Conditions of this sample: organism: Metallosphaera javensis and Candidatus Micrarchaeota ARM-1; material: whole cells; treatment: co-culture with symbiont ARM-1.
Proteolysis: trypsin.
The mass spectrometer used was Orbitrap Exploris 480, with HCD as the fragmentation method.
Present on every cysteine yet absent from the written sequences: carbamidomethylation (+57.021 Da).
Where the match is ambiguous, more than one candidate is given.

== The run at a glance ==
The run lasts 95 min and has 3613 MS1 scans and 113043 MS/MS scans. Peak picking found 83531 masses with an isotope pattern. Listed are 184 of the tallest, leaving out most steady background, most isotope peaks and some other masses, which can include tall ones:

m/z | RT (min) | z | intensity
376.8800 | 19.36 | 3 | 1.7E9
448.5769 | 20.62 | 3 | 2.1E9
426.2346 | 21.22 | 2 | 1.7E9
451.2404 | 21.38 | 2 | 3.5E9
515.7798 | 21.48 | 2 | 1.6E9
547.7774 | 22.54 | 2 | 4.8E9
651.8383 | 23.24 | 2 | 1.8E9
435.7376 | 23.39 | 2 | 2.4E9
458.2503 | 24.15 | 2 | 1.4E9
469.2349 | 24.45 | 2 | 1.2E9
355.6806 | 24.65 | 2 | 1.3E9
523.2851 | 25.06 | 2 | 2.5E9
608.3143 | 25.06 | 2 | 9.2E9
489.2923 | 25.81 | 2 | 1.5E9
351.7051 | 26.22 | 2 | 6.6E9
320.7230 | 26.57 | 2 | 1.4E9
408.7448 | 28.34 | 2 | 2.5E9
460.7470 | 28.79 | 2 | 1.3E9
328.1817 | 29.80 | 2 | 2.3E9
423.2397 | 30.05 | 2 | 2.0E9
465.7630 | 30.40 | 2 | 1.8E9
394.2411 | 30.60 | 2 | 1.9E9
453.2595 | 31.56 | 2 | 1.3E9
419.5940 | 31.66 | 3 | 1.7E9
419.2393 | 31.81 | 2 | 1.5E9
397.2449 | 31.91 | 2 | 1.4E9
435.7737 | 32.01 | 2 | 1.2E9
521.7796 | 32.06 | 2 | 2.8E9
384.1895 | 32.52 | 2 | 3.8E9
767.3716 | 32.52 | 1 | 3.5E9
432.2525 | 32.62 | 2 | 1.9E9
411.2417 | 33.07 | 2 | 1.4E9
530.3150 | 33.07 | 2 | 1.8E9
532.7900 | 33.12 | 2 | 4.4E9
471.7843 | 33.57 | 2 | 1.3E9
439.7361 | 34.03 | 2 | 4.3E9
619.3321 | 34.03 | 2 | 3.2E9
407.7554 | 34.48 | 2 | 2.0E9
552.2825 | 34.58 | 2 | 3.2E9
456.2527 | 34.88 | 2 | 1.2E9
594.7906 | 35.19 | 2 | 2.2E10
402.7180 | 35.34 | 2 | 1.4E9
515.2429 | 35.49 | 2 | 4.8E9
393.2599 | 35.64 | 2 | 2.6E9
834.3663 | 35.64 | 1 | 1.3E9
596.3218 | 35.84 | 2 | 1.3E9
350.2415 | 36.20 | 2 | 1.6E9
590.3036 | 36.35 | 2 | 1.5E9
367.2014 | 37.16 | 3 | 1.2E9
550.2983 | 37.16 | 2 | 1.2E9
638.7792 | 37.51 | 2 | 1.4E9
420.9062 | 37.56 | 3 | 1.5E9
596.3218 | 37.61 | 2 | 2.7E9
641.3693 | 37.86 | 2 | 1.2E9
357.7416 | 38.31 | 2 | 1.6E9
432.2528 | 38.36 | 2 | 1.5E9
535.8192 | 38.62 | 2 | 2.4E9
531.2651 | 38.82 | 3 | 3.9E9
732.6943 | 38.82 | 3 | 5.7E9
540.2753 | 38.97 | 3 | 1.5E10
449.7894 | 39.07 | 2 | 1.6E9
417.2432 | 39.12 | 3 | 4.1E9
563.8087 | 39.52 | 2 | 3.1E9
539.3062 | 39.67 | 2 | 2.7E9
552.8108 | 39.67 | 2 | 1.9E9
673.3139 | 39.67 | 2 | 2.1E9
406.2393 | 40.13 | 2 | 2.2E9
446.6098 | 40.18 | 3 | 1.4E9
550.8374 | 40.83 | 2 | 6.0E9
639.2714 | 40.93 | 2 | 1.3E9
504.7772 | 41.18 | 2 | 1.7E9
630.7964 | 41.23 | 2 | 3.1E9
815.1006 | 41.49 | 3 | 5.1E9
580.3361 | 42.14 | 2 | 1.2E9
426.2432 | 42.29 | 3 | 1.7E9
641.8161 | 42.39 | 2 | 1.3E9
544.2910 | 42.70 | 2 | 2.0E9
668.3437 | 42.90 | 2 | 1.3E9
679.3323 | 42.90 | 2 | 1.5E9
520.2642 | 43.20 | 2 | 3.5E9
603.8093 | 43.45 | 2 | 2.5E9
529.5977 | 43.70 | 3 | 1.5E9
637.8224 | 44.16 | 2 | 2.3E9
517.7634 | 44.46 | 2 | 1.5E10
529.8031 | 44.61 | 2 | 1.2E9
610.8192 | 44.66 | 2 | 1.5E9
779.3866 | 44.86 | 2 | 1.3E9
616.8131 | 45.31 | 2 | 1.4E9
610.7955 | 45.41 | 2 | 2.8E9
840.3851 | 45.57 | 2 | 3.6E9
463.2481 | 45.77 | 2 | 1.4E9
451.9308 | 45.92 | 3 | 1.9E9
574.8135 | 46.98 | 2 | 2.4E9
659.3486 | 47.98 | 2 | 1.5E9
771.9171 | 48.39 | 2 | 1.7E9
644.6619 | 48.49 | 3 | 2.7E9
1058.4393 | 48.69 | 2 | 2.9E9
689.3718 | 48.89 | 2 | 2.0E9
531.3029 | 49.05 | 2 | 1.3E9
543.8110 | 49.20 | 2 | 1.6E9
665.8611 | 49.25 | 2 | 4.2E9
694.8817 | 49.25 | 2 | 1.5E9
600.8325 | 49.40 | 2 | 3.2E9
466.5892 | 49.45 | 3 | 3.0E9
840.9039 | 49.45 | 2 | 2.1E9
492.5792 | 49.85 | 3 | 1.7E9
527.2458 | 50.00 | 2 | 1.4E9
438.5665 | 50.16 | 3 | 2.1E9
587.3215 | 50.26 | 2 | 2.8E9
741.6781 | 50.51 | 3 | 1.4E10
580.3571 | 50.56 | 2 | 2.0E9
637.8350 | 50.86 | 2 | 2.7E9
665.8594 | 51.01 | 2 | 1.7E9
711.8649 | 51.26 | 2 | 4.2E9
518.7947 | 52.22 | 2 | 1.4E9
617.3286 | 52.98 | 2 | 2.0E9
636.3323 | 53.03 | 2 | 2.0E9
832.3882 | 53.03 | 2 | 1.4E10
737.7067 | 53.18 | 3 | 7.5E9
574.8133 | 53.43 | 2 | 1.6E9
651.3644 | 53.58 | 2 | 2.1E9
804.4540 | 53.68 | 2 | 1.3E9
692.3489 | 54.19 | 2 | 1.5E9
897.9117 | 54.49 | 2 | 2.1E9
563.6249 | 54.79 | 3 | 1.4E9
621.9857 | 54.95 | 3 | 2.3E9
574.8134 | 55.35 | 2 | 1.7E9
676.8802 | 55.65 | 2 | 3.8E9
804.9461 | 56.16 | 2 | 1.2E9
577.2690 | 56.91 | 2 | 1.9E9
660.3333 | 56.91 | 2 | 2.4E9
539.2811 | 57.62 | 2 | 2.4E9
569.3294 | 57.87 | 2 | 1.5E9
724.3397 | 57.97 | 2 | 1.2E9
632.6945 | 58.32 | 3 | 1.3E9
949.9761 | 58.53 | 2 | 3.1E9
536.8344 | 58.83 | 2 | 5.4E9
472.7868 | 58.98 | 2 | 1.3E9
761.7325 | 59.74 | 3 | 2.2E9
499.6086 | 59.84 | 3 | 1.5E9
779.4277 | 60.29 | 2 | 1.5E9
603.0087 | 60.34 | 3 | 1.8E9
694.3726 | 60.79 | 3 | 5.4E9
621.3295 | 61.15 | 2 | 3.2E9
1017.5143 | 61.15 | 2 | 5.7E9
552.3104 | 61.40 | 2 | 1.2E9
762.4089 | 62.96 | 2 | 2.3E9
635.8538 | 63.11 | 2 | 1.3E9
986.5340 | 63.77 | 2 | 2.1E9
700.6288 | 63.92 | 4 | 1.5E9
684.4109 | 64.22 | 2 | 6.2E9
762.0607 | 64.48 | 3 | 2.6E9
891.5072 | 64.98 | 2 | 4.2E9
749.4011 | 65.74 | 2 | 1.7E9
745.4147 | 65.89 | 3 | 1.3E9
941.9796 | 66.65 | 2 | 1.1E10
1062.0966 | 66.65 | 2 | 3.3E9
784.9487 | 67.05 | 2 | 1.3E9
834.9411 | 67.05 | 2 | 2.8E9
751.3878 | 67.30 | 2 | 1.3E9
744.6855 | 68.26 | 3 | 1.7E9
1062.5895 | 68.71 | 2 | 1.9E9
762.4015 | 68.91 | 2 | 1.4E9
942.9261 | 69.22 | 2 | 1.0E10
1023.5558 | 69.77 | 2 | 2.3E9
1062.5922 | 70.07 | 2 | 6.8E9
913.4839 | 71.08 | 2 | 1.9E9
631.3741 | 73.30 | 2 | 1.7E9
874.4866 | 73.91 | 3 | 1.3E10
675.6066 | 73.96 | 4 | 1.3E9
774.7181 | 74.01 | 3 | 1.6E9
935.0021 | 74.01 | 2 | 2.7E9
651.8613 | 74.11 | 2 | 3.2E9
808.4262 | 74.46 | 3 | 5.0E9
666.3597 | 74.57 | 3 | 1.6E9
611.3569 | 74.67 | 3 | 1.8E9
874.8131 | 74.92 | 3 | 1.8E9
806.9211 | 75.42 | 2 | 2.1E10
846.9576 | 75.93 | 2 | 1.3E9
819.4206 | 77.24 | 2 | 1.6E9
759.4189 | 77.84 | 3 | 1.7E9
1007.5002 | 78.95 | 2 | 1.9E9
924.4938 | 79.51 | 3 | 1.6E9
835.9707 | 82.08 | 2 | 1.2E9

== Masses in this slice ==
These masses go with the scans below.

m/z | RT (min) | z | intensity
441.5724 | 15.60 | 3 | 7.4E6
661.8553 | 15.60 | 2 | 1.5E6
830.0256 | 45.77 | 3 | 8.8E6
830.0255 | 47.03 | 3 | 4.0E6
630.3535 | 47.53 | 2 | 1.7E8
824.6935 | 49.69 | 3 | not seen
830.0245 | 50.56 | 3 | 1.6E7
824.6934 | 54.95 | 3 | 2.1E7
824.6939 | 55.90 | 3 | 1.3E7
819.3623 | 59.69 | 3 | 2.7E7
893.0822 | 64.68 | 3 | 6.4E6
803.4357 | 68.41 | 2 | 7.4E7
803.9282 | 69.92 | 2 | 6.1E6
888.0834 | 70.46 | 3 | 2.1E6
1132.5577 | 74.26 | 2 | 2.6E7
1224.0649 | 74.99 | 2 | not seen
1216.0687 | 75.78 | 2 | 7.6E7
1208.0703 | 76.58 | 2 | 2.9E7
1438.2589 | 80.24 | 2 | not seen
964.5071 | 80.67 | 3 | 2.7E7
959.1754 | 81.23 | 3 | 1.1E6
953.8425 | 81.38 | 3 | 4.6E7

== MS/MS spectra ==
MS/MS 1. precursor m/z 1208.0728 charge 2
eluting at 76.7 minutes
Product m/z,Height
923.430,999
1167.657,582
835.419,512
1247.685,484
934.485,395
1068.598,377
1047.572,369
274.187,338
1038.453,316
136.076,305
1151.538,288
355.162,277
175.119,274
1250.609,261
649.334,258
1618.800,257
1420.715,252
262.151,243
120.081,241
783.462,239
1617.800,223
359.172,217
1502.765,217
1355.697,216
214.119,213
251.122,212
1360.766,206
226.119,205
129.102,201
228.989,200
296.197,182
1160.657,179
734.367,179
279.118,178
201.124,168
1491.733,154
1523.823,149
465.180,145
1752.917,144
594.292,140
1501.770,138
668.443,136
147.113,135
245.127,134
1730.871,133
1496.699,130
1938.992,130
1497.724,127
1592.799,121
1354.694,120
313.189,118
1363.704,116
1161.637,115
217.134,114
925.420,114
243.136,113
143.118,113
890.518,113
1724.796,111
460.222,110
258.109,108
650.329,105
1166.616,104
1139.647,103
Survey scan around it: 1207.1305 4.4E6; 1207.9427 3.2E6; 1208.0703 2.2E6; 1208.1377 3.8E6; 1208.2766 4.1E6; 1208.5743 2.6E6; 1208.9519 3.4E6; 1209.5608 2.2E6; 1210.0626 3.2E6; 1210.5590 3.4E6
Marked peaks: 923.430 y8 | 1038.453 y9 | 1151.538 y10 | 1250.609 y11 | 1420.715 y13 | 120.081 Imm-F | 359.172 internal PFN | 251.122 a2 | 129.102 y1-18 | 279.118 b2 | 465.180 b4 | 594.292 y5 | 147.113 y1 | 1592.799 y15 | 1363.704 y12 | 460.222 internal PFNT
Ranked matches: {"MFADPFNTAGLVIDPTMNEGFK": "near certain"}

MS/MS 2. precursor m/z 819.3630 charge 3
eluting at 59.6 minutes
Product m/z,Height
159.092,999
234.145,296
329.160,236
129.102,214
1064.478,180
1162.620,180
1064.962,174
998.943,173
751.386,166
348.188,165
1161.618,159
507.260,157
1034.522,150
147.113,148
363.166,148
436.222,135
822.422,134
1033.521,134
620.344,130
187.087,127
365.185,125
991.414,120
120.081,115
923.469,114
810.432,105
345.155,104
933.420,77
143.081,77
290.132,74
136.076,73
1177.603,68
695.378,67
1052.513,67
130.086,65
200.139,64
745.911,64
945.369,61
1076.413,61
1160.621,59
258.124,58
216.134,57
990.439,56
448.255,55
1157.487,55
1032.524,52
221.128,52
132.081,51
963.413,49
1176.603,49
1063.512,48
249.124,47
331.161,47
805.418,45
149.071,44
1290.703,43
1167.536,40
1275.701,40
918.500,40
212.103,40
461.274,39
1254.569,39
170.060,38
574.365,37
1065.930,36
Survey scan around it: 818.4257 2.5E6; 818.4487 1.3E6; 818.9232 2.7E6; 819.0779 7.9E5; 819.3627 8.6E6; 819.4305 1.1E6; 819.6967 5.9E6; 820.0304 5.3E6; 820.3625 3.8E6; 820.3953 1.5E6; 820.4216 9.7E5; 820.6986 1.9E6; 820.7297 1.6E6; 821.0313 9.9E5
Marked peaks: 159.092 Imm-W | 234.145 y2 | 329.160 b3 | 129.102 y1-18 | 998.943 y18^2 | 751.386 y7 | 507.260 y5 | 147.113 y1 | 436.222 y4 | 822.422 y8 | 620.344 y6 | 365.185 y3 | 991.414 b8 | 923.469 y9 | 933.420 y17^2 | 143.081 b2 | 1052.513 y10 | 130.086 y1-17 | 258.124 internal AW | 216.134 y2-18 | 963.413 a8 | 1167.536 y11 | 212.103 internal PN | 1254.569 y12
Ranked matches: {"AAWMMDREPNSDETAMLAAMSK": "near certain"}

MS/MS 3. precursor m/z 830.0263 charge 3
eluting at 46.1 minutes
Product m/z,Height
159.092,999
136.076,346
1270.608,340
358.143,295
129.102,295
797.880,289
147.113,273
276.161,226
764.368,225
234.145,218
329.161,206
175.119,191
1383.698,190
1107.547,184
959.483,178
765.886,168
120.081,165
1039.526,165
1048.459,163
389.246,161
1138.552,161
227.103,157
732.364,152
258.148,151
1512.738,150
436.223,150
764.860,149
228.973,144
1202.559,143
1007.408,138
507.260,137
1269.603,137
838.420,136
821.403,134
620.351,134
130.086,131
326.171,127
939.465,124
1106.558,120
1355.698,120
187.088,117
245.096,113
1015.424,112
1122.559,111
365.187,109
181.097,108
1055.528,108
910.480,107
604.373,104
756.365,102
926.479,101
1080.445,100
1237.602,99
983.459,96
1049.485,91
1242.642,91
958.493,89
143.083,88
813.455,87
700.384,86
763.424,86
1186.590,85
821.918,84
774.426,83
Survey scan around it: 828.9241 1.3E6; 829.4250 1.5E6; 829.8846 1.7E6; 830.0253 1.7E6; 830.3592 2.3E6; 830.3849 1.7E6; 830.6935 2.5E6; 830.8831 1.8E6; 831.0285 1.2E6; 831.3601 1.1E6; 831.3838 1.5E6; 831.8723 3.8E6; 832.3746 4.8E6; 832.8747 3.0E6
Against scan 2, this peptide measures about 31.99 Da heavier. Shared peaks include scan 2's b2, b3, y1, y2, y3, y4 and y5.
Marked peaks: 159.092 Imm-W | 129.102 y1-18 | 147.113 y1 | 234.145 y2 | 329.161 b3 | 436.223 y4 | 1007.408 b8 | 507.260 y5 | 838.420 y8 | 130.086 y1-17 | 939.465 y9 | 365.187 y3 | 143.083 b2
Ranked matches: {"AAWMM(ox)DREPNSDETAM(ox)LAAMSK": "toss-up", "AAWM(ox)MDREPNSDETAM(ox)LAAMSK": "long shot"}
Too few site-determining ions to place the modification firmly.

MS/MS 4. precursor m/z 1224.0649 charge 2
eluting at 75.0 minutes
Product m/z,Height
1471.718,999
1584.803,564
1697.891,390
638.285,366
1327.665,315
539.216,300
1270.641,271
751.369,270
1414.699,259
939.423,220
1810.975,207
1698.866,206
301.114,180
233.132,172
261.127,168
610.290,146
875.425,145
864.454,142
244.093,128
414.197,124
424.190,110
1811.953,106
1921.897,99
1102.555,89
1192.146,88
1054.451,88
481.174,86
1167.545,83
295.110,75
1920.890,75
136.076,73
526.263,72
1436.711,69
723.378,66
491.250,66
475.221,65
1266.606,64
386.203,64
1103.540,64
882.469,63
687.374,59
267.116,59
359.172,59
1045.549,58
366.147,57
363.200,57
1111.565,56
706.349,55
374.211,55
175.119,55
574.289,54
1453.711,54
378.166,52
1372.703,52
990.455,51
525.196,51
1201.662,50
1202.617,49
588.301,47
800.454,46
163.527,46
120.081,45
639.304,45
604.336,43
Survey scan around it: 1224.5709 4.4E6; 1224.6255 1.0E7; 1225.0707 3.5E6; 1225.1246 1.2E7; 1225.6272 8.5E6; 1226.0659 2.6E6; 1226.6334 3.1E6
Marked peaks: 939.423 y8 | 875.425 y8-64 | 1054.451 y9 | 481.174 b4 | 1167.545 y10 | 295.110 b2 | 1436.711 y13 | 1266.606 y11 | 1103.540 y10-64 | 267.116 a2 | 366.147 b3 | 1372.703 y13-64 | 990.455 y9-64 | 120.081 Imm-F
Ranked matches: {"M(ox)FADPFNTAGLVIDPTM(ox)NEGFK": "very likely"}

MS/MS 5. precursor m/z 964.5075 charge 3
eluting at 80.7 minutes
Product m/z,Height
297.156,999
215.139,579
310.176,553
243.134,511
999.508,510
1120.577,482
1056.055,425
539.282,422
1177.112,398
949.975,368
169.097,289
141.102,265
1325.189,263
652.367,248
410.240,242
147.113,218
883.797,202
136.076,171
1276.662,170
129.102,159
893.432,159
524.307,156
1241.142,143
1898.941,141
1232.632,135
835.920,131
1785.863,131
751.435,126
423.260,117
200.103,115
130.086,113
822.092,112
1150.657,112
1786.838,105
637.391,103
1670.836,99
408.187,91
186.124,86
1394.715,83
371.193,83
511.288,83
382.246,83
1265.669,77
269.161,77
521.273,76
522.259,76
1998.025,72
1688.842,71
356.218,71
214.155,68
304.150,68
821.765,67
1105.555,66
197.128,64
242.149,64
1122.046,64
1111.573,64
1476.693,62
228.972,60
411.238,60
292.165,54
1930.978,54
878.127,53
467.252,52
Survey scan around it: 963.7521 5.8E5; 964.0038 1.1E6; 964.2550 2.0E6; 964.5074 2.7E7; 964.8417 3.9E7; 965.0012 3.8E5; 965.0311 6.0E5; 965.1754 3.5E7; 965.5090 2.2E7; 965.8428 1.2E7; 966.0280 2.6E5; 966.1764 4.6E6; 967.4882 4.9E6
Marked peaks: 297.156 internal PAQ | 215.139 a2 | 310.176 y2 | 243.134 b2 | 999.508 y16^2 | 1120.577 y18^2 | 1056.055 y17^2 | 539.282 b5 | 1177.112 y19^2 | 949.975 y15^2 | 169.097 internal PA | 141.102 internal PA-28 | 1325.189 y22^2 | 652.367 b6 | 410.240 internal PAQL | 147.113 y1 | 883.797 y22^3 | 136.076 Imm-Y | 1276.662 y21^2 | 129.102 y1-18 | 893.432 y14^2 | 524.307 y4 | 1241.142 y20^2 | 1898.941 y15 | 1232.632 y20-17^2 | 835.920 y13^2 | 1785.863 y14 | 423.260 y3 | 200.103 internal AQ | 130.086 y1-17 | 637.391 y5 | 1670.836 y13 | 1394.715 y11 | 371.193 internal QLE | 511.288 a5 | 1265.669 y10 | 521.273 b5-18 | 522.259 b5-17 | 1998.025 y16 | 356.218 internal LEI | 214.155 internal QL-28 | 242.149 internal QL | 1111.573 y18-18^2 | 292.165 y2-18
Ranked matches: {"IEPAQLEIVLDM(diox)LEDELRDITIYK": "very likely"}

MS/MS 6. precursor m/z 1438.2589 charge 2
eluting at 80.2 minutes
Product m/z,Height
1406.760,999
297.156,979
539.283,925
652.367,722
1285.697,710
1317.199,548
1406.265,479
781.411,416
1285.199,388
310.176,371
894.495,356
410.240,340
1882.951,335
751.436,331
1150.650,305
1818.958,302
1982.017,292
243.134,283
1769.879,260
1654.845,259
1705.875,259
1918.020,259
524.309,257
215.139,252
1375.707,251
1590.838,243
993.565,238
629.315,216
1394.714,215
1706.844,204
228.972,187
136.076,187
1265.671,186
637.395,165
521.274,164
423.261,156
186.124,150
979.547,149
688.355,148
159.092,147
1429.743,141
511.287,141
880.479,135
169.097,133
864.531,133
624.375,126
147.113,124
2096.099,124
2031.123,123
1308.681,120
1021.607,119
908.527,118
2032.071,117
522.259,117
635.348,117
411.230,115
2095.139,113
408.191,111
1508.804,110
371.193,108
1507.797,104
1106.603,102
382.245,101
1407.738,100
Against scan 5, this peptide measures about 16.00 Da lighter. The peaks in common include that scan's b6, y1, y2, y3, y4, y5, y10 and y11. Shifted by that mass, divided by the ion's charge: that scan's y13 to 1654.845, y14 to 1769.879, y15 to 1882.951, y16 to 1982.017, y22^2 to 1317.199.
Marked peaks: 1406.760 precursor-64^2+i | 297.156 internal PAQ | 539.283 b5 | 652.367 b6 | 1285.697 y22-64^2+i | 1317.199 y22^2 | 1406.265 precursor-64^2 | 781.411 b7 | 1285.199 y22-64^2 | 310.176 y2 | 894.495 b8 | 410.240 internal PAQL | 1882.951 y15 | 1150.650 y9 | 1818.958 y15-64 | 1982.017 y16 | 243.134 b2 | 1769.879 y14 | 1654.845 y13 | 1705.875 y14-64 | 1918.020 y16-64 | 524.309 y4 | 215.139 a2 | 1590.838 y13-64 | 993.565 b9 | 1394.714 y11 | 136.076 Imm-Y | 1265.671 y10 | 637.395 y5 | 521.274 b5-18 | 423.261 y3 | 1429.743 precursor-17^2 | 511.287 a5 | 169.097 internal PA | 624.375 a6 | 147.113 y1 | 1308.681 y22-17^2 | 1021.607 y8 | 908.527 y7 | 522.259 b5-17 | 635.348 b6-17 | 411.230 b4 | 1508.804 y12+i | 371.193 internal QLE | 1507.797 y12
Ranked matches: {"IEPAQLEIVLDM(ox)LEDELRDITIYK": "near certain"}

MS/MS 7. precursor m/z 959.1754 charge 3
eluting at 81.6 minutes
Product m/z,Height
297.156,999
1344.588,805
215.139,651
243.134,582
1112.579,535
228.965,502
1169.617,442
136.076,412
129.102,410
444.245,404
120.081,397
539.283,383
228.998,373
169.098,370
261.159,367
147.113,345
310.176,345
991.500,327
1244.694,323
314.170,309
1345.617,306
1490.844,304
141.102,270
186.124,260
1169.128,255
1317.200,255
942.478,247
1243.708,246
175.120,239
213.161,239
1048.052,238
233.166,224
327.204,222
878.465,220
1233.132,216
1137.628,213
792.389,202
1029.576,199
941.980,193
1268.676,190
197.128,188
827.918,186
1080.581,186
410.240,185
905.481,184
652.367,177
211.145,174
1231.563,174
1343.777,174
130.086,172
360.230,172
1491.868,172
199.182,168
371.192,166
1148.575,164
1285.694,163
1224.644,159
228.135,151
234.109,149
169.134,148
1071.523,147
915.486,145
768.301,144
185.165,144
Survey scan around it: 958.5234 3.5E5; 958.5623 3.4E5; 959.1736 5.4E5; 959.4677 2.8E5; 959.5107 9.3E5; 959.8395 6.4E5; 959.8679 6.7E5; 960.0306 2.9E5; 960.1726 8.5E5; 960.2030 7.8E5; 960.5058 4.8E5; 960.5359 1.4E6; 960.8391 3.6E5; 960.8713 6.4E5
The same neutral mass as scan 6, in a different charge state. Recurring here: that scan's b2, b5, b6, y1, y2 and y22^2.
Marked peaks: 297.156 internal PAQ | 215.139 a2 | 243.134 b2 | 1112.579 y18^2 | 136.076 Imm-Y | 129.102 y1-18 | 539.283 b5 | 147.113 y1 | 310.176 y2 | 991.500 y16^2 | 1169.128 y19^2 | 1317.200 y22^2 | 942.478 y15^2+i | 1048.052 y17^2 | 878.465 y22^3 | 1233.132 y20^2 | 941.980 y15^2 | 1268.676 y21^2 | 827.918 y13^2 | 1080.581 y18-64^2 | 410.240 internal PAQL | 652.367 b6 | 130.086 y1-17 | 371.192 internal QLE | 1224.644 y20-17^2
Ranked matches: {"IEPAQLEIVLDM(ox)LEDELRDITIYK": "very likely"}

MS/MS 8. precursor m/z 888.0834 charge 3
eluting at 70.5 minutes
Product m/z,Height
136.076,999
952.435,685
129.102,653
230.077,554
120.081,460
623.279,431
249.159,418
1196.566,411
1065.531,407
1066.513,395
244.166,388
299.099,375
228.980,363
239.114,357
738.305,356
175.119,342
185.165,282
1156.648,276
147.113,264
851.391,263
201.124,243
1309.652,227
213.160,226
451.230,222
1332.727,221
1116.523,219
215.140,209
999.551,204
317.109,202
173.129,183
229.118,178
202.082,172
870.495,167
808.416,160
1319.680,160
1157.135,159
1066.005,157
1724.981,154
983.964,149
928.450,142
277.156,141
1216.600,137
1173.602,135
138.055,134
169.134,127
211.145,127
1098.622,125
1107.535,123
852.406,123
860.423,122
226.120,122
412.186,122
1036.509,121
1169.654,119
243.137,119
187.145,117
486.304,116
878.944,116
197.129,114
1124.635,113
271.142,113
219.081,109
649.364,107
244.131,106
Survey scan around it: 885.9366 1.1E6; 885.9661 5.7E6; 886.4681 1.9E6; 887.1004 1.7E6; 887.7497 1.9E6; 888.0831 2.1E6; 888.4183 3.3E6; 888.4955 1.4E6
Marked peaks: 952.435 y8 | 230.077 b2 | 120.081 Imm-F | 623.279 y5 | 1196.566 y10 | 1065.531 y9 | 299.099 b3-18 | 738.305 y6 | 175.119 y1 | 851.391 y7 | 1309.652 y11 | 451.230 y3 | 317.109 b3 | 202.082 a2 | 226.120 y3^2 | 412.186 b4-18
Ranked matches: {"NDSLTFQSGEDRLMITLDGDFER as its M+3 isotope": "near certain"}

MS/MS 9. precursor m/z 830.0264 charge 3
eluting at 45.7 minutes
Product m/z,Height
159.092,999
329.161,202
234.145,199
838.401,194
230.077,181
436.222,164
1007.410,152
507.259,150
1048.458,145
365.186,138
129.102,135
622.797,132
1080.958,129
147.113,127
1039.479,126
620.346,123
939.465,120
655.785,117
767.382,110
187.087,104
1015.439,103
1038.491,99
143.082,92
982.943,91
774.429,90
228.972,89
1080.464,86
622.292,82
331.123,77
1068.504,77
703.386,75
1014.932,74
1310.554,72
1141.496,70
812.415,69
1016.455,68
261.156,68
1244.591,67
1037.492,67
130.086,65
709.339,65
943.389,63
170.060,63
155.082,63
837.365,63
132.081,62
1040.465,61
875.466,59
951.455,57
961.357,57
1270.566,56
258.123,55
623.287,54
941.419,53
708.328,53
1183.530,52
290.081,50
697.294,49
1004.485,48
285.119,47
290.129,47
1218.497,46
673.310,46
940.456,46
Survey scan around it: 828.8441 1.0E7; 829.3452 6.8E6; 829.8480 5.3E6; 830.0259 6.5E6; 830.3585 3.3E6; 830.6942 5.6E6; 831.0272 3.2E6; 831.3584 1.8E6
Relative to scan 2, the neutral mass is about 31.99 Da heavier. Recurring here: scan 2's b2, b3, y1, y2, y3, y4, y5 and y6. Shifted by that mass, divided by the ion's charge: that scan's y18^2 to 1014.932.
Marked peaks: 159.092 Imm-W | 329.161 b3 | 234.145 y2 | 436.222 y4 | 1007.410 b8 | 507.259 y5 | 1048.458 y19-64^2 | 365.186 y3 | 129.102 y1-18 | 1080.958 y19^2+i | 147.113 y1 | 620.346 y6 | 939.465 y9 | 767.382 y7 | 1015.439 y18^2+i | 143.082 b2 | 982.943 y18-64^2 | 1080.464 y19^2 | 1068.504 y10 | 703.386 y7-64 | 1014.932 y18^2 | 130.086 y1-17 | 1040.465 b9-64 | 875.466 y9-64 | 1270.566 y12 | 258.123 internal AW | 941.419 y17^2 | 1183.530 y11 | 1218.497 b10
Ranked matches: {"AAWMM(ox)DREPNSDETAM(ox)LAAMSK": "very likely", "AAWM(ox)MDREPNSDETAM(ox)LAAMSK": "long shot"}
Too few site-determining ions to place the modification firmly.

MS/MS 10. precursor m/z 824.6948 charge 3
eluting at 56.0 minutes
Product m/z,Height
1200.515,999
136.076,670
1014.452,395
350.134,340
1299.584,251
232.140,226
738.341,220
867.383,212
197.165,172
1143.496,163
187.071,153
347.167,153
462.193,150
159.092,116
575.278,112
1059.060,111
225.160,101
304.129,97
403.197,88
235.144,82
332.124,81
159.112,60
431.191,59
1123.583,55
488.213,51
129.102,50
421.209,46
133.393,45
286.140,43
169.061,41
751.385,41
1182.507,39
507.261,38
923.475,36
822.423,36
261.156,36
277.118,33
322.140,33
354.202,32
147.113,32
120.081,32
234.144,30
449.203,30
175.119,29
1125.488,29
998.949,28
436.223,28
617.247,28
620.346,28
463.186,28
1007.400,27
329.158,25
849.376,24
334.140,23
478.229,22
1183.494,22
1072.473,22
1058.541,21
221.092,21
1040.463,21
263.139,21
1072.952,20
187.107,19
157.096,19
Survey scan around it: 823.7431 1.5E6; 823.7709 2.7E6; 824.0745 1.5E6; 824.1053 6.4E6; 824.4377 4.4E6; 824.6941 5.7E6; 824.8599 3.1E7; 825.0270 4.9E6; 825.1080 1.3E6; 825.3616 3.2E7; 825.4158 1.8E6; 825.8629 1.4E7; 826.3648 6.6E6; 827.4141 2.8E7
Against scan 9, the neutral mass is about 15.99 Da lighter. The peaks in common include that scan's b3, b8, y1, y2, y4, y5 and y6. Shifted by that mass, divided by the ion's charge: scan 9's y7 to 751.385, y9 to 923.475, y19^2 to 1072.473.
Marked peaks: 1200.515 b10-18 | 867.383 y16-17^2 | 159.092 Imm-W | 575.278 y11-18^2 | 403.197 y8-17^2 | 129.102 y1-18 | 751.385 y7 | 507.261 y5 | 923.475 y9 | 822.423 y8 | 147.113 y1 | 234.144 y2 | 998.949 y18^2 | 436.223 y4 | 620.346 y6 | 1007.400 b8 | 329.158 b3 | 1072.473 y19^2 | 1040.463 y19-64^2
Ranked matches: {"AAWM(ox)MDREPNSDETAMLAAMSK": "very likely", "AAWMM(ox)DREPNSDETAMLAAMSK": "long shot"}
Too few site-determining ions to place the modification firmly.
Further peaks fit a co-eluting peptide: EGYVGEFEYIDDGR (2+, m/z 824.86): 175.119 y1 | 187.071 b2 | 232.140 y2 | 347.167 y3 | 350.134 b3 | 449.203 b4 | 462.193 y4 | 738.341 y6 | 1014.452 y8 | 1143.496 y9 | 1299.584 y11

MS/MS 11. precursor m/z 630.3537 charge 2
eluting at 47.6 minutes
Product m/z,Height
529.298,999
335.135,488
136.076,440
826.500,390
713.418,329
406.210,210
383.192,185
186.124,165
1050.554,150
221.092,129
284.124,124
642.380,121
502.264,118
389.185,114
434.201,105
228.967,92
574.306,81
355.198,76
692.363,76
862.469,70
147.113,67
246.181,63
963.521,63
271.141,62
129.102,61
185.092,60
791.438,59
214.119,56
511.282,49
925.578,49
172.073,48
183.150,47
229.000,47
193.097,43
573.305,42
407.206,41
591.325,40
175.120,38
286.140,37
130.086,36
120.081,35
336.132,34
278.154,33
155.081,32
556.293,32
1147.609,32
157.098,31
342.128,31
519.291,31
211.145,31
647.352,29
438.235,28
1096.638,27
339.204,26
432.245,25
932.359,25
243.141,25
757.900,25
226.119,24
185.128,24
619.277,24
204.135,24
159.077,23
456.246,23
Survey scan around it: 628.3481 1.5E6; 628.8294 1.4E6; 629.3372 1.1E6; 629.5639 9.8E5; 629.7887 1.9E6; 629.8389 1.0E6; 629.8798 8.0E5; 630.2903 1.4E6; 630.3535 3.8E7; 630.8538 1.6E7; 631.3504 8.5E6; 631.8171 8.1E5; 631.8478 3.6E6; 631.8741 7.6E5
Marked peaks: 529.298 y5 | 335.135 b3 | 136.076 Imm-Y | 826.500 y8 | 713.418 y7 | 406.210 a4 | 383.192 internal PGEV | 186.124 internal NV-28 | 221.092 b2 | 284.124 internal PGE | 642.380 y6 | 434.201 b4 | 147.113 y1 | 246.181 y2 | 271.141 internal GNV | 129.102 y1-18 | 214.119 internal NV | 511.282 y5-18 | 925.578 y9 | 172.073 internal GN | 193.097 a2 | 286.140 internal GEV | 130.086 y1-17 | 155.081 internal PG | 1096.638 y11 | 339.204 internal AIPG | 432.245 y4 | 185.128 internal IA
Ranked matches: {"YGNVIAIPGEVK": "near certain"}
Further peaks fit a co-eluting peptide: LPSTAVTALEMK (2+, m/z 630.85): 211.145 b2 | 278.154 y2 | 692.363 y6 | 791.438 y7 | 862.469 y8 | 963.521 y9 | 1050.554 y10 | 1147.609 y11

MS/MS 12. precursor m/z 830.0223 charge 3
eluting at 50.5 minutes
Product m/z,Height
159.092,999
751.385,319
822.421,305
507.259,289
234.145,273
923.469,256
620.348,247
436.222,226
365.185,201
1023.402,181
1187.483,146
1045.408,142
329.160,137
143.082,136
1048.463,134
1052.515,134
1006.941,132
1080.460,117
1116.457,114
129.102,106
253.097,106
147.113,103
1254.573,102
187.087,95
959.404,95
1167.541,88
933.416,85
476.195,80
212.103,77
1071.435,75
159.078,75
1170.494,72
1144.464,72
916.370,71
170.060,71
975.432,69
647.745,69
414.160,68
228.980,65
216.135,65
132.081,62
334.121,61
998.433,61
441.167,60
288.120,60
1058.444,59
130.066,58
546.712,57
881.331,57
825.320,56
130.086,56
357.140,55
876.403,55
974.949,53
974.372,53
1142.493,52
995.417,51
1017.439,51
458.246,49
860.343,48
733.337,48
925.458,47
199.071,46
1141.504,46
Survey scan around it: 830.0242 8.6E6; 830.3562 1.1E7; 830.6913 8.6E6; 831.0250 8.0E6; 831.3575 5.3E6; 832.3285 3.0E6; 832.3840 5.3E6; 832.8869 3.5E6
Same precursor as scan 9, but 5 min later. A modification may sit on another residue here, which would move the fragments between the two sites. Recurring here: scan 9's b3, y1, y2, y3, y4, y5, y6 and y19^2.
Marked peaks: 159.092 Imm-W | 751.385 y7 | 822.421 y8 | 507.259 y5 | 234.145 y2 | 923.469 y9 | 620.348 y6 | 436.222 y4 | 365.185 y3 | 1023.402 b8 | 329.160 b3 | 143.082 b2 | 1048.463 y19-64^2 | 1052.515 y10 | 1006.941 y18^2 | 1080.460 y19^2 | 129.102 y1-18 | 147.113 y1 | 1254.573 y12 | 959.404 b8-64 | 1167.541 y11 | 933.416 y17^2 | 476.195 b4 | 212.103 internal PN | 1170.494 b10-64 | 414.160 internal PNSD | 216.135 y2-18 | 334.121 internal WM(ox) | 998.433 y18-17^2 | 825.320 b14-17^2 | 130.086 y1-17 | 860.343 b15-18^2 | 733.337 y14^2
Ranked matches: {"AAWM(ox)M(ox)DREPNSDETAMLAAMSK": "near certain"}

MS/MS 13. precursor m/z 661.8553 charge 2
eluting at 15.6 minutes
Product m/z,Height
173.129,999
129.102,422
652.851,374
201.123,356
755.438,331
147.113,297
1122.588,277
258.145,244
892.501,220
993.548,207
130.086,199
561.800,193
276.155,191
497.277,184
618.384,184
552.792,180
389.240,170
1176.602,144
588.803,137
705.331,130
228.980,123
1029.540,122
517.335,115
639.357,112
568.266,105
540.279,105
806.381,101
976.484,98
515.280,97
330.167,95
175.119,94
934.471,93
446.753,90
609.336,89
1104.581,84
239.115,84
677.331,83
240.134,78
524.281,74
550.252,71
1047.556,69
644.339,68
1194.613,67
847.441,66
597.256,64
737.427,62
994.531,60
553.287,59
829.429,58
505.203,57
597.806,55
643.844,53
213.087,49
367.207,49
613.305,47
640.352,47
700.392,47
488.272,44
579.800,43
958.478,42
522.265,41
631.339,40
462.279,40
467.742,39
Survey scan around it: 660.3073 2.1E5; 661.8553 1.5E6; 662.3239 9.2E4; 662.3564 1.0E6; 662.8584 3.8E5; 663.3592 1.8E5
Marked peaks: 173.129 a2 | 129.102 y1-18 | 652.851 precursor-18^2 | 201.123 b2 | 755.438 y6 | 147.113 y1 | 1122.588 y9 | 258.145 y2-18 | 892.501 y7 | 993.548 y8 | 130.086 y1-17 | 561.800 y9^2 | 276.155 y2 | 497.277 y8^2 | 618.384 y5 | 552.792 y9-18^2 | 389.240 y3 | 1176.602 b10 | 588.803 b10^2 | 705.331 b6 | 1029.540 b9-18 | 517.335 y4 | 568.266 b5 | 540.279 a5 | 806.381 b7 | 515.280 b9-18^2 | 330.167 b3 | 934.471 b8 | 446.753 y7^2 | 609.336 y10-18^2 | 1104.581 y9-18 | 239.115 internal TH | 524.281 b9^2 | 1047.556 b9 | 737.427 y6-18 | 553.287 y9-17^2 | 367.207 internal HTK | 488.272 y8-18^2 | 579.800 b10-18^2 | 467.742 b8^2
Ranked matches: {"SIETHHTKLEK": "near certain"}

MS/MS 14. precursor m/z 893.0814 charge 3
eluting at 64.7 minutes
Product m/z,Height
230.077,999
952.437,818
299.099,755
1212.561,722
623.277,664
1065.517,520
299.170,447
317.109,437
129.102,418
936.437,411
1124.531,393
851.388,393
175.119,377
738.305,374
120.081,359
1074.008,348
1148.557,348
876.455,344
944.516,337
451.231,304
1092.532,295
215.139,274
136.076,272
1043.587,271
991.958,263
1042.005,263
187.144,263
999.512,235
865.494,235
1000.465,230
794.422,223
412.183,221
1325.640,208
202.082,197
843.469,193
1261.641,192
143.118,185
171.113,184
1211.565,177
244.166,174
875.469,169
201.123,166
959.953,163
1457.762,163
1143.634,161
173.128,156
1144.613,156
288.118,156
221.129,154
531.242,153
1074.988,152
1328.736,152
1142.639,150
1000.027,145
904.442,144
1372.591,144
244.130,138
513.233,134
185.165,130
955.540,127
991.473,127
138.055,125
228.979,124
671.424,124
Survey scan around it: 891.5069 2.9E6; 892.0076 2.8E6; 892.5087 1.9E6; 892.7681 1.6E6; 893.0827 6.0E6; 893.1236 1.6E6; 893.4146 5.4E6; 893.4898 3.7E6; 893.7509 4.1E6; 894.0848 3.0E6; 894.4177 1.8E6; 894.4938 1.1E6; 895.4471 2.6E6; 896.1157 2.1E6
Marked peaks: 230.077 b2 | 952.437 y8 | 299.099 b3-18 | 1212.561 y10 | 623.277 y5 | 1065.517 y9 | 317.109 b3 | 851.388 y7 | 175.119 y1 | 738.305 y6 | 120.081 Imm-F | 1148.557 y10-64 | 451.231 y3 | 215.139 internal LT | 187.144 internal LT-28 | 412.183 b4-18 | 1325.640 y11 | 202.082 a2 | 1261.641 y11-64 | 201.123 internal SL | 173.128 internal SL-28 | 531.242 b5 | 513.233 b5-18
Ranked matches: {"NDSLTFQSGEDRLM(ox)ITLDGDFER as its M+2 isotope": "near certain"}

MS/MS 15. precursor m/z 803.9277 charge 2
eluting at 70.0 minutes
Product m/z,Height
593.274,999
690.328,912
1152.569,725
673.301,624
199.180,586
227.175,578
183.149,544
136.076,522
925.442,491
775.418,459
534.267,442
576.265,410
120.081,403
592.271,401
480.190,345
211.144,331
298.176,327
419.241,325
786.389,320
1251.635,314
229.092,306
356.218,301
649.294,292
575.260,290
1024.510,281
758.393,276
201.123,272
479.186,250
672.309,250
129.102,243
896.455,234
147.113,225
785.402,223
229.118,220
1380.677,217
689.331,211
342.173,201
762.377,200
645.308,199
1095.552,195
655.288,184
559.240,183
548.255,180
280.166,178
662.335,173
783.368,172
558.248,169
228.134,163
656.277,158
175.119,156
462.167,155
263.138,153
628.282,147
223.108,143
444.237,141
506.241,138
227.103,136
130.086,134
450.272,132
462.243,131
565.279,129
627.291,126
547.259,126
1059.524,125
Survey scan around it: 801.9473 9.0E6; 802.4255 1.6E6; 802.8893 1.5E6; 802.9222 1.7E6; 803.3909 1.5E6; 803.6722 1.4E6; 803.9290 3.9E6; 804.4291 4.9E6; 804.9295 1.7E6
Marked peaks: 1152.569 y10 | 199.180 a2 | 227.175 b2 | 136.076 Imm-Y | 925.442 y7 | 534.267 y4 | 120.081 Imm-F | 419.241 y3 | 1251.635 y11 | 356.218 b3 | 649.294 y5 | 1024.510 y8 | 1380.677 y12 | 762.377 y6 | 1095.552 y9 | 228.134 internal VGA | 175.119 y1
Ranked matches: {"LLEVGAVYIN(deam)DFPR": "near certain"}

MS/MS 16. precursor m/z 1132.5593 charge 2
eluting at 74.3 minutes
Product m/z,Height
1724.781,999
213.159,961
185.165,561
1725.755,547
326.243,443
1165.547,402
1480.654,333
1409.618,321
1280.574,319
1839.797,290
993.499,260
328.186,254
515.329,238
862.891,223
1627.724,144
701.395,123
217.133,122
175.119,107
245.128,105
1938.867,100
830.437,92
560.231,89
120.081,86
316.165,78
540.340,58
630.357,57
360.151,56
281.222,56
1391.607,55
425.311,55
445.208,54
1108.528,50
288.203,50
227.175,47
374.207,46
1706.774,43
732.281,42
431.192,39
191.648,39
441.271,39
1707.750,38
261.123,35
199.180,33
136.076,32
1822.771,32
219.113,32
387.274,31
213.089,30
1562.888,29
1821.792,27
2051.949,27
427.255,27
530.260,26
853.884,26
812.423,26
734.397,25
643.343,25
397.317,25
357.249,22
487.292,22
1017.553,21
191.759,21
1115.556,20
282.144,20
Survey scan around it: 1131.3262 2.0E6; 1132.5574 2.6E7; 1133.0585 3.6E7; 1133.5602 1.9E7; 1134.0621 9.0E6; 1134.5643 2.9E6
Marked peaks: -
Ranked matches: no confident match

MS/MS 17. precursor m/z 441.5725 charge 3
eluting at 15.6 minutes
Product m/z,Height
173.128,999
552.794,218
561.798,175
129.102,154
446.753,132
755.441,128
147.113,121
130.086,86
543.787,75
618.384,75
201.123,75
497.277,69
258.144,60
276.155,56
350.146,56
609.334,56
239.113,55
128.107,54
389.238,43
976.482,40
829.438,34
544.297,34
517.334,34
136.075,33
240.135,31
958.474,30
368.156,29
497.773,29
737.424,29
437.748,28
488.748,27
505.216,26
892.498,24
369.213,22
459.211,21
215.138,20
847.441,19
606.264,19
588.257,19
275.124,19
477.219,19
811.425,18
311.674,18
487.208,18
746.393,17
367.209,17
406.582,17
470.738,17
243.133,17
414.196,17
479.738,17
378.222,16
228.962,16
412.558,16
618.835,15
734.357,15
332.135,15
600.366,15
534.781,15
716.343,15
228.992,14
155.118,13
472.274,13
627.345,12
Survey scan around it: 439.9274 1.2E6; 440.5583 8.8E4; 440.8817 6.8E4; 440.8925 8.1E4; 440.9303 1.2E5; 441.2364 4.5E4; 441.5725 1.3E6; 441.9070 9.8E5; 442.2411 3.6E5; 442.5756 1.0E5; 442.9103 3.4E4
The same neutral mass as scan 13, at another charge and at about the same time. Recurring here: that scan's y3, y4, y5, y6, y7, y7^2, y8^2 and y9^2.
Marked peaks: 173.128 a2 | 552.794 y9-18^2 | 561.798 y9^2 | 129.102 y1-18 | 446.753 y7^2 | 755.441 y6 | 147.113 y1 | 130.086 y1-17 | 618.384 y5 | 201.123 b2 | 497.277 y8^2 | 258.144 y2-18 | 276.155 y2 | 350.146 internal ETH-18 | 609.334 y10-18^2 | 239.113 internal TH | 389.238 y3 | 517.334 y4 | 368.156 internal ETH | 737.424 y6-18 | 437.748 y7-18^2 | 505.216 internal ETHH | 892.498 y7 | 215.138 internal IE-28 | 275.124 internal HH | 477.219 internal THHT | 367.209 internal HTK | 243.133 internal IE | 378.222 y6^2 | 600.366 y5-18 | 472.274 internal TKLE
Ranked matches: {"SIETHHTKLEK": "near certain"}

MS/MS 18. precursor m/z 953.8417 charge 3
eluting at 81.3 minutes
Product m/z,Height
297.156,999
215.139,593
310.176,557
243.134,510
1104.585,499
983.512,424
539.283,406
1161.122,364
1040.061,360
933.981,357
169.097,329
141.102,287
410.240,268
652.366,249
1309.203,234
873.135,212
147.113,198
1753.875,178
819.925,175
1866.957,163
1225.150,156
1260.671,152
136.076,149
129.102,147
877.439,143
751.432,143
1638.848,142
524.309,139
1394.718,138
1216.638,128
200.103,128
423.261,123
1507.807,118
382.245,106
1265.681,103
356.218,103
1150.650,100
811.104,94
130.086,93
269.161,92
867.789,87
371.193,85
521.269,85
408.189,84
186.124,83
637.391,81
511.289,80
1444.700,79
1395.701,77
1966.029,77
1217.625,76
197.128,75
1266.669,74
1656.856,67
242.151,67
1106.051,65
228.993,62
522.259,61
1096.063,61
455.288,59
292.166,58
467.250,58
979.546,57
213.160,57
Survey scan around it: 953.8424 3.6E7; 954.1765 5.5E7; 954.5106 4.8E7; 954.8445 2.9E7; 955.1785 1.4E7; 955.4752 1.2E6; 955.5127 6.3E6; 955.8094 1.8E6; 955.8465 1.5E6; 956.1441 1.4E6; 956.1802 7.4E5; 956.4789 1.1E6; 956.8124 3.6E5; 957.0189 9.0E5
Relative to scan 6, this peptide measures about 16.00 Da lighter. Shared peaks include that scan's y2, y3, y4, y5, y9, y10, y11 and y12. Shifted by that mass, divided by the ion's charge: that scan's y13 to 1638.848, y14 to 1753.875, y15 to 1866.957, y16 to 1966.029, y22^2 to 1309.203.
Marked peaks: 297.156 internal PAQ | 215.139 a2 | 310.176 y2 | 243.134 b2 | 1104.585 y18^2 | 983.512 y16^2 | 539.283 b5 | 1161.122 y19^2 | 1040.061 y17^2 | 933.981 y15^2 | 169.097 internal PA | 141.102 internal PA-28 | 410.240 internal PAQL | 652.366 b6 | 1309.203 y22^2 | 873.135 y22^3 | 147.113 y1 | 1753.875 y14 | 819.925 y13^2 | 1866.957 y15 | 1225.150 y20^2 | 1260.671 y21^2 | 136.076 Imm-Y | 129.102 y1-18 | 877.439 y14^2 | 1638.848 y13 | 524.309 y4 | 1394.718 y11 | 1216.638 y20-17^2 | 200.103 internal AQ | 423.261 y3 | 1507.807 y12 | 1265.681 y10 | 356.218 internal LEI | 1150.650 y9 | 130.086 y1-17 | 371.193 internal QLE | 521.269 b5-18 | 637.391 y5 | 511.289 a5 | 1966.029 y16 | 1266.669 b22-18^2 | 242.151 internal QL | 522.259 b5-17 | 1096.063 y18-17^2 | 455.288 internal LEIV | 292.166 y2-18 | 213.160 internal IV
Ranked matches: {"IEPAQLEIVLDMLEDELRDITIYK": "near certain"}

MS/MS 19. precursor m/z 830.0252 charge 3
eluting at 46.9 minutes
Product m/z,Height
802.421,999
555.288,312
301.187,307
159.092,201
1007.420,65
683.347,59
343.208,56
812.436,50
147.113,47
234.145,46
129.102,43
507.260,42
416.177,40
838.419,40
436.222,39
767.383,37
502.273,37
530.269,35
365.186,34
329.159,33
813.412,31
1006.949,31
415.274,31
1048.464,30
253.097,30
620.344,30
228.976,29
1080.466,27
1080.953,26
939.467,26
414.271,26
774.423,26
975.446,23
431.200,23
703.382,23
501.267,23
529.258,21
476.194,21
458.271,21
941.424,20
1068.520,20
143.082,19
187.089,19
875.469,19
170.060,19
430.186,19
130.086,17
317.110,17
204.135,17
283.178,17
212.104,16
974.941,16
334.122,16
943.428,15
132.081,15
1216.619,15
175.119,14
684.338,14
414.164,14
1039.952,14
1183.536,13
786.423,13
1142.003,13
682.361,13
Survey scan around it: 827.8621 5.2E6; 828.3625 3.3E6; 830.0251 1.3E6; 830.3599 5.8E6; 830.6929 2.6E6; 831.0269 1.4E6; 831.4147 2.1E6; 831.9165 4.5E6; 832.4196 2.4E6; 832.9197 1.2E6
The same precursor as scan 9. A modification may sit on another residue here, which would move the fragments between the two sites. The peaks in common include that scan's y5, y6, y7, y9, y10, y11, y17^2 and y19^2.
Marked peaks: 159.092 Imm-W | 1007.420 b8 | 147.113 y1 | 234.145 y2 | 129.102 y1-18 | 507.260 y5 | 838.419 y8 | 436.222 y4 | 767.383 y7 | 365.186 y3 | 329.159 b3 | 1006.949 y18^2 | 1048.464 y19-64^2 | 620.344 y6 | 1080.466 y19^2 | 939.467 y9 | 774.423 y8-64 | 975.446 y18-64^2+i | 703.382 y7-64 | 476.194 b4 | 941.424 y17^2 | 1068.520 y10 | 143.082 b2 | 875.469 y9-64 | 130.086 y1-17 | 317.110 internal NSD | 974.941 y18-64^2 | 414.164 internal PNSD | 1183.536 y11
Ranked matches: {"AAWM(ox)MDREPNSDETAM(ox)LAAMSK": "very likely"}

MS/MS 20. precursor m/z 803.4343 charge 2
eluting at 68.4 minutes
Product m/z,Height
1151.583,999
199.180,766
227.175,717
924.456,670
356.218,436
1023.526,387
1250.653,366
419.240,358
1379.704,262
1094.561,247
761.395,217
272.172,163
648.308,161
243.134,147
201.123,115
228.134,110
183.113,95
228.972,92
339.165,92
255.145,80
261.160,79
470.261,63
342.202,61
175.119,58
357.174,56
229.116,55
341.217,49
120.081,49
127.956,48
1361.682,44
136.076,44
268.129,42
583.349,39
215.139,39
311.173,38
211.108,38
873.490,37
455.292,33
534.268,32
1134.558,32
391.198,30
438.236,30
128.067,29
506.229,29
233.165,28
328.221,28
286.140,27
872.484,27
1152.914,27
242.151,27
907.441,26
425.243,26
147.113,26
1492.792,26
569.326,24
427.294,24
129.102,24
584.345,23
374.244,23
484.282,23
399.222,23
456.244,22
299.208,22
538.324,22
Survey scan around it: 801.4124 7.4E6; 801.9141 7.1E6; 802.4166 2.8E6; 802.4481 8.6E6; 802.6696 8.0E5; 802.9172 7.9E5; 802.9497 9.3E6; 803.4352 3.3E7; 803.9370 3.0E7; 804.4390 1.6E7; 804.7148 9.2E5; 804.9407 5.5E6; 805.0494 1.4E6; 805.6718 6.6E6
Compared with scan 15, this peptide measures about 0.99 Da lighter. The peaks in common include scan 15's b2, b3, y1, y3 and y4. Moved by the same mass: that scan's y5 to 648.308, y6 to 761.395, y7 to 924.456, y8 to 1023.526, y9 to 1094.561.
Marked peaks: 1151.583 y10 | 199.180 a2 | 227.175 b2 | 924.456 y7 | 356.218 b3 | 1023.526 y8 | 1250.653 y11 | 419.240 y3 | 1379.704 y12 | 1094.561 y9 | 761.395 y6 | 272.172 y2 | 648.308 y5 | 243.134 internal LE | 201.123 internal EV-28 | 228.134 internal IN | 255.145 y2-17 | 342.202 internal LEV | 175.119 y1 | 357.174 internal EVGA | 229.116 internal EV | 120.081 Imm-F | 1361.682 y12-18 | 136.076 Imm-Y | 268.129 internal EVG-18 | 583.349 b6 | 215.139 internal LE-28 | 211.108 internal EV-18 | 534.268 y4 | 1134.558 y10-17 | 391.198 internal YIN | 328.221 a3 | 286.140 internal EVG | 1492.792 y13 | 399.222 internal LEVG
Ranked matches: {"LLEVGAVYINDFPR": "near certain"}

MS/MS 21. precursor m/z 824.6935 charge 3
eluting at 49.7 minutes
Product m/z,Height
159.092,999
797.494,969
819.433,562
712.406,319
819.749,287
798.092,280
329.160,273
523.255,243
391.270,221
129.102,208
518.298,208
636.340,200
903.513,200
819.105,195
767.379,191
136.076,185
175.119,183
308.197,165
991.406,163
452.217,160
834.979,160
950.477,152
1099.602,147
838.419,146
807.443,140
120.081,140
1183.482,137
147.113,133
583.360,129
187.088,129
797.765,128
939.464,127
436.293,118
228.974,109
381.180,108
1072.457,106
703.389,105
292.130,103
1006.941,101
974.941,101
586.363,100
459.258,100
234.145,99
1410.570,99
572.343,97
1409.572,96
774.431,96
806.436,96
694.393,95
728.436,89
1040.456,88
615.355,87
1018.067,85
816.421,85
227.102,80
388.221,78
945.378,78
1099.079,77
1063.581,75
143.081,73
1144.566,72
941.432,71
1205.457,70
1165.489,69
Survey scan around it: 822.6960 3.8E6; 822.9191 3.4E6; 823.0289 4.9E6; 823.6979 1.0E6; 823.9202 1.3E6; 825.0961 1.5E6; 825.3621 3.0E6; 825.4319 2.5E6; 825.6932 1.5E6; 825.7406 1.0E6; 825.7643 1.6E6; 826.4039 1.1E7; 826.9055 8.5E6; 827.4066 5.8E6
The same precursor as scan 10, but 6 min earlier. A modification may sit on another residue here, which would move the fragments between the two sites. Shared peaks include scan 10's b3, y1, y2 and y19^2.
Marked peaks: 159.092 Imm-W | 329.160 b3 | 523.255 y5 | 129.102 y1-18 | 636.340 y6 | 767.379 y7 | 991.406 b8 | 452.217 y4 | 838.419 y8 | 147.113 y1 | 939.464 y9 | 381.180 y3 | 1072.457 y19^2 | 1006.941 y18^2 | 974.941 y18-64^2 | 459.258 y5-64 | 234.145 y2 | 572.343 y6-64 | 1040.456 y19-64^2 | 388.221 y4-64 | 143.081 b2 | 1165.489 y20^2
Ranked matches: {"AAWMMDREPNSDETAMLAAM(ox)SK": "near certain"}

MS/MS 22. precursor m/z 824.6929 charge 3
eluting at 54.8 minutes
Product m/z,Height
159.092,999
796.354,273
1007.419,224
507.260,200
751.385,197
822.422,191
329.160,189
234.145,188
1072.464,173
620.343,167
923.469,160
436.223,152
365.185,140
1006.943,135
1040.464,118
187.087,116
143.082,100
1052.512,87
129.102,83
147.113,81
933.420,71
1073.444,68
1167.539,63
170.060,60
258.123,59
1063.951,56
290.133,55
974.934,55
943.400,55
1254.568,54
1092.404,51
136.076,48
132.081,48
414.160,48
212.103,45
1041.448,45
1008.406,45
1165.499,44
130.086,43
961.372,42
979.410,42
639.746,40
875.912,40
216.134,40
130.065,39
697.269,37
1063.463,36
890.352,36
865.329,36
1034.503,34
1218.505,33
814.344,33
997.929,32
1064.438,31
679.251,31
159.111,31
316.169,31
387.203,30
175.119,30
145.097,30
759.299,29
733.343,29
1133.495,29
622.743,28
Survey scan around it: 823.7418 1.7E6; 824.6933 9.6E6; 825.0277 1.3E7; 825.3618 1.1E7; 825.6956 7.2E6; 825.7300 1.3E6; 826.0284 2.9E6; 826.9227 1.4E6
The same precursor as scan 21, but 5 min later. A modification may sit on another residue here, which would move the fragments between the two sites. Recurring here: that scan's b2, b3, y1, y2, y18^2, y19^2 and y20^2.
Marked peaks: 159.092 Imm-W | 507.260 y5 | 751.385 y7 | 822.422 y8 | 329.160 b3 | 234.145 y2 | 1072.464 y19^2 | 620.343 y6 | 923.469 y9 | 436.223 y4 | 365.185 y3 | 1006.943 y18^2 | 1040.464 y19-64^2 | 143.082 b2 | 1052.512 y10 | 129.102 y1-18 | 147.113 y1 | 933.420 y17^2 | 1167.539 y11 | 258.123 internal AW | 1063.951 y19-17^2 | 1254.568 y12 | 414.160 internal PNSD | 212.103 internal PN | 1165.499 y20^2 | 130.086 y1-17 | 875.912 y16^2 | 216.134 y2-18 | 1063.463 y19-18^2 | 1034.503 y10-18 | 1218.505 b10 | 997.929 y18-18^2 | 316.169 internal AML | 387.203 internal AMLA | 733.343 y14^2 | 1133.495 y20-64^2
Ranked matches: {"AAWMM(ox)DREPNSDETAMLAAMSK": "very likely"}

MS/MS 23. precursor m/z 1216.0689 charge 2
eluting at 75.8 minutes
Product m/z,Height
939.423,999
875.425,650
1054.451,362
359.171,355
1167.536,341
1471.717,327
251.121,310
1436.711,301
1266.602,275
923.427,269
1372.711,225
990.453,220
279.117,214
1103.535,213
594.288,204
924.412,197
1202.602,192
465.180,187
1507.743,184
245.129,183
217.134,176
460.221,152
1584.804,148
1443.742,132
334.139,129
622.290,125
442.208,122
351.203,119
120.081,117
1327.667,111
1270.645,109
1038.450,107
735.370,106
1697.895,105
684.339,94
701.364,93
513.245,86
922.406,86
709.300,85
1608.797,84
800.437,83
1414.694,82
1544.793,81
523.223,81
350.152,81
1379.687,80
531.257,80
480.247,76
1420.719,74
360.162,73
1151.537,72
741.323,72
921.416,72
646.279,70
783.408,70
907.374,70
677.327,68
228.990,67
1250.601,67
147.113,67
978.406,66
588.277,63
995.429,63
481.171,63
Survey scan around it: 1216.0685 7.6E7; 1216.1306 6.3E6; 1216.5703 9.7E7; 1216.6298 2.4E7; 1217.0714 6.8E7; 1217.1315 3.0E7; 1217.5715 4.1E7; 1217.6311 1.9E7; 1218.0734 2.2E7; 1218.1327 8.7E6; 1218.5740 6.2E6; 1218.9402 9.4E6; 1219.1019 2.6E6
Against scan 4, this peptide measures about 15.99 Da lighter. Recurring here: scan 4's y8, y9, y10, y11 and y13. Moved by the same mass: scan 4's b2 to 279.117, b3 to 350.152, b4 to 465.180.
Marked peaks: 939.423 y8 | 875.425 y8-64 | 1054.451 y9 | 359.171 internal PFN | 1167.536 y10 | 251.121 a2 | 1436.711 y13 | 1266.602 y11 | 1372.711 y13-64 | 990.453 y9-64 | 279.117 b2 | 1103.535 y10-64 | 594.288 y5 | 1202.602 y11-64 | 465.180 b4 | 1507.743 y14 | 245.129 internal PF | 217.134 internal PF-28 | 460.221 internal PFNT | 1443.742 y14-64 | 334.139 internal FAD | 351.203 y3 | 120.081 Imm-F | 709.300 b6 | 1608.797 y15 | 1544.793 y15-64 | 350.152 b3 | 1379.687 y12 | 531.257 internal PFNTA | 480.247 y4 | 741.323 y6 | 921.416 y8-18 | 907.374 b8-17 | 677.327 y6-64 | 147.113 y1 | 978.406 b9-17 | 588.277 internal PFNTAG | 995.429 b9
Ranked matches: {"MFADPFNTAGLVIDPTM(ox)NEGFK": "near certain"}

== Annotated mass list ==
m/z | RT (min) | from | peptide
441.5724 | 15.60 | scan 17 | SIETHHTKLEK
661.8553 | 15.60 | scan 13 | SIETHHTKLEK
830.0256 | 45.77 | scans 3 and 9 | AAWMM(ox)DREPNSDETAM(ox)LAAMSK (site uncertain)
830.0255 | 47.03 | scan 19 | AAWM(ox)MDREPNSDETAM(ox)LAAMSK
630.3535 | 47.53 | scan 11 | YGNVIAIPGEVK
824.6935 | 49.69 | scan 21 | AAWMMDREPNSDETAMLAAM(ox)SK
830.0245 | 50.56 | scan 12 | AAWM(ox)M(ox)DREPNSDETAMLAAMSK
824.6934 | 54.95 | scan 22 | AAWMM(ox)DREPNSDETAMLAAMSK
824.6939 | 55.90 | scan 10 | AAWM(ox)MDREPNSDETAMLAAMSK (site uncertain)
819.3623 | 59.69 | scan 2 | AAWMMDREPNSDETAMLAAMSK
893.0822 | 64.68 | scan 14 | NDSLTFQSGEDRLM(ox)ITLDGDFER as its M+2 isotope
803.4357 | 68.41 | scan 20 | LLEVGAVYINDFPR
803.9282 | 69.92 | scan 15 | LLEVGAVYIN(deam)DFPR
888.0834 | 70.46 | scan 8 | NDSLTFQSGEDRLMITLDGDFER as its M+3 isotope
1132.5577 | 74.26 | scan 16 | unknown
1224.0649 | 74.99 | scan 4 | M(ox)FADPFNTAGLVIDPTM(ox)NEGFK
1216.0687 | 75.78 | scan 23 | MFADPFNTAGLVIDPTM(ox)NEGFK
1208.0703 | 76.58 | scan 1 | MFADPFNTAGLVIDPTMNEGFK
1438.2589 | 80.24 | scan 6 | IEPAQLEIVLDM(ox)LEDELRDITIYK
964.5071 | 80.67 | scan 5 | IEPAQLEIVLDM(diox)LEDELRDITIYK
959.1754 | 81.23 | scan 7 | IEPAQLEIVLDM(ox)LEDELRDITIYK
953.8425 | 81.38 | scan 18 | IEPAQLEIVLDMLEDELRDITIYK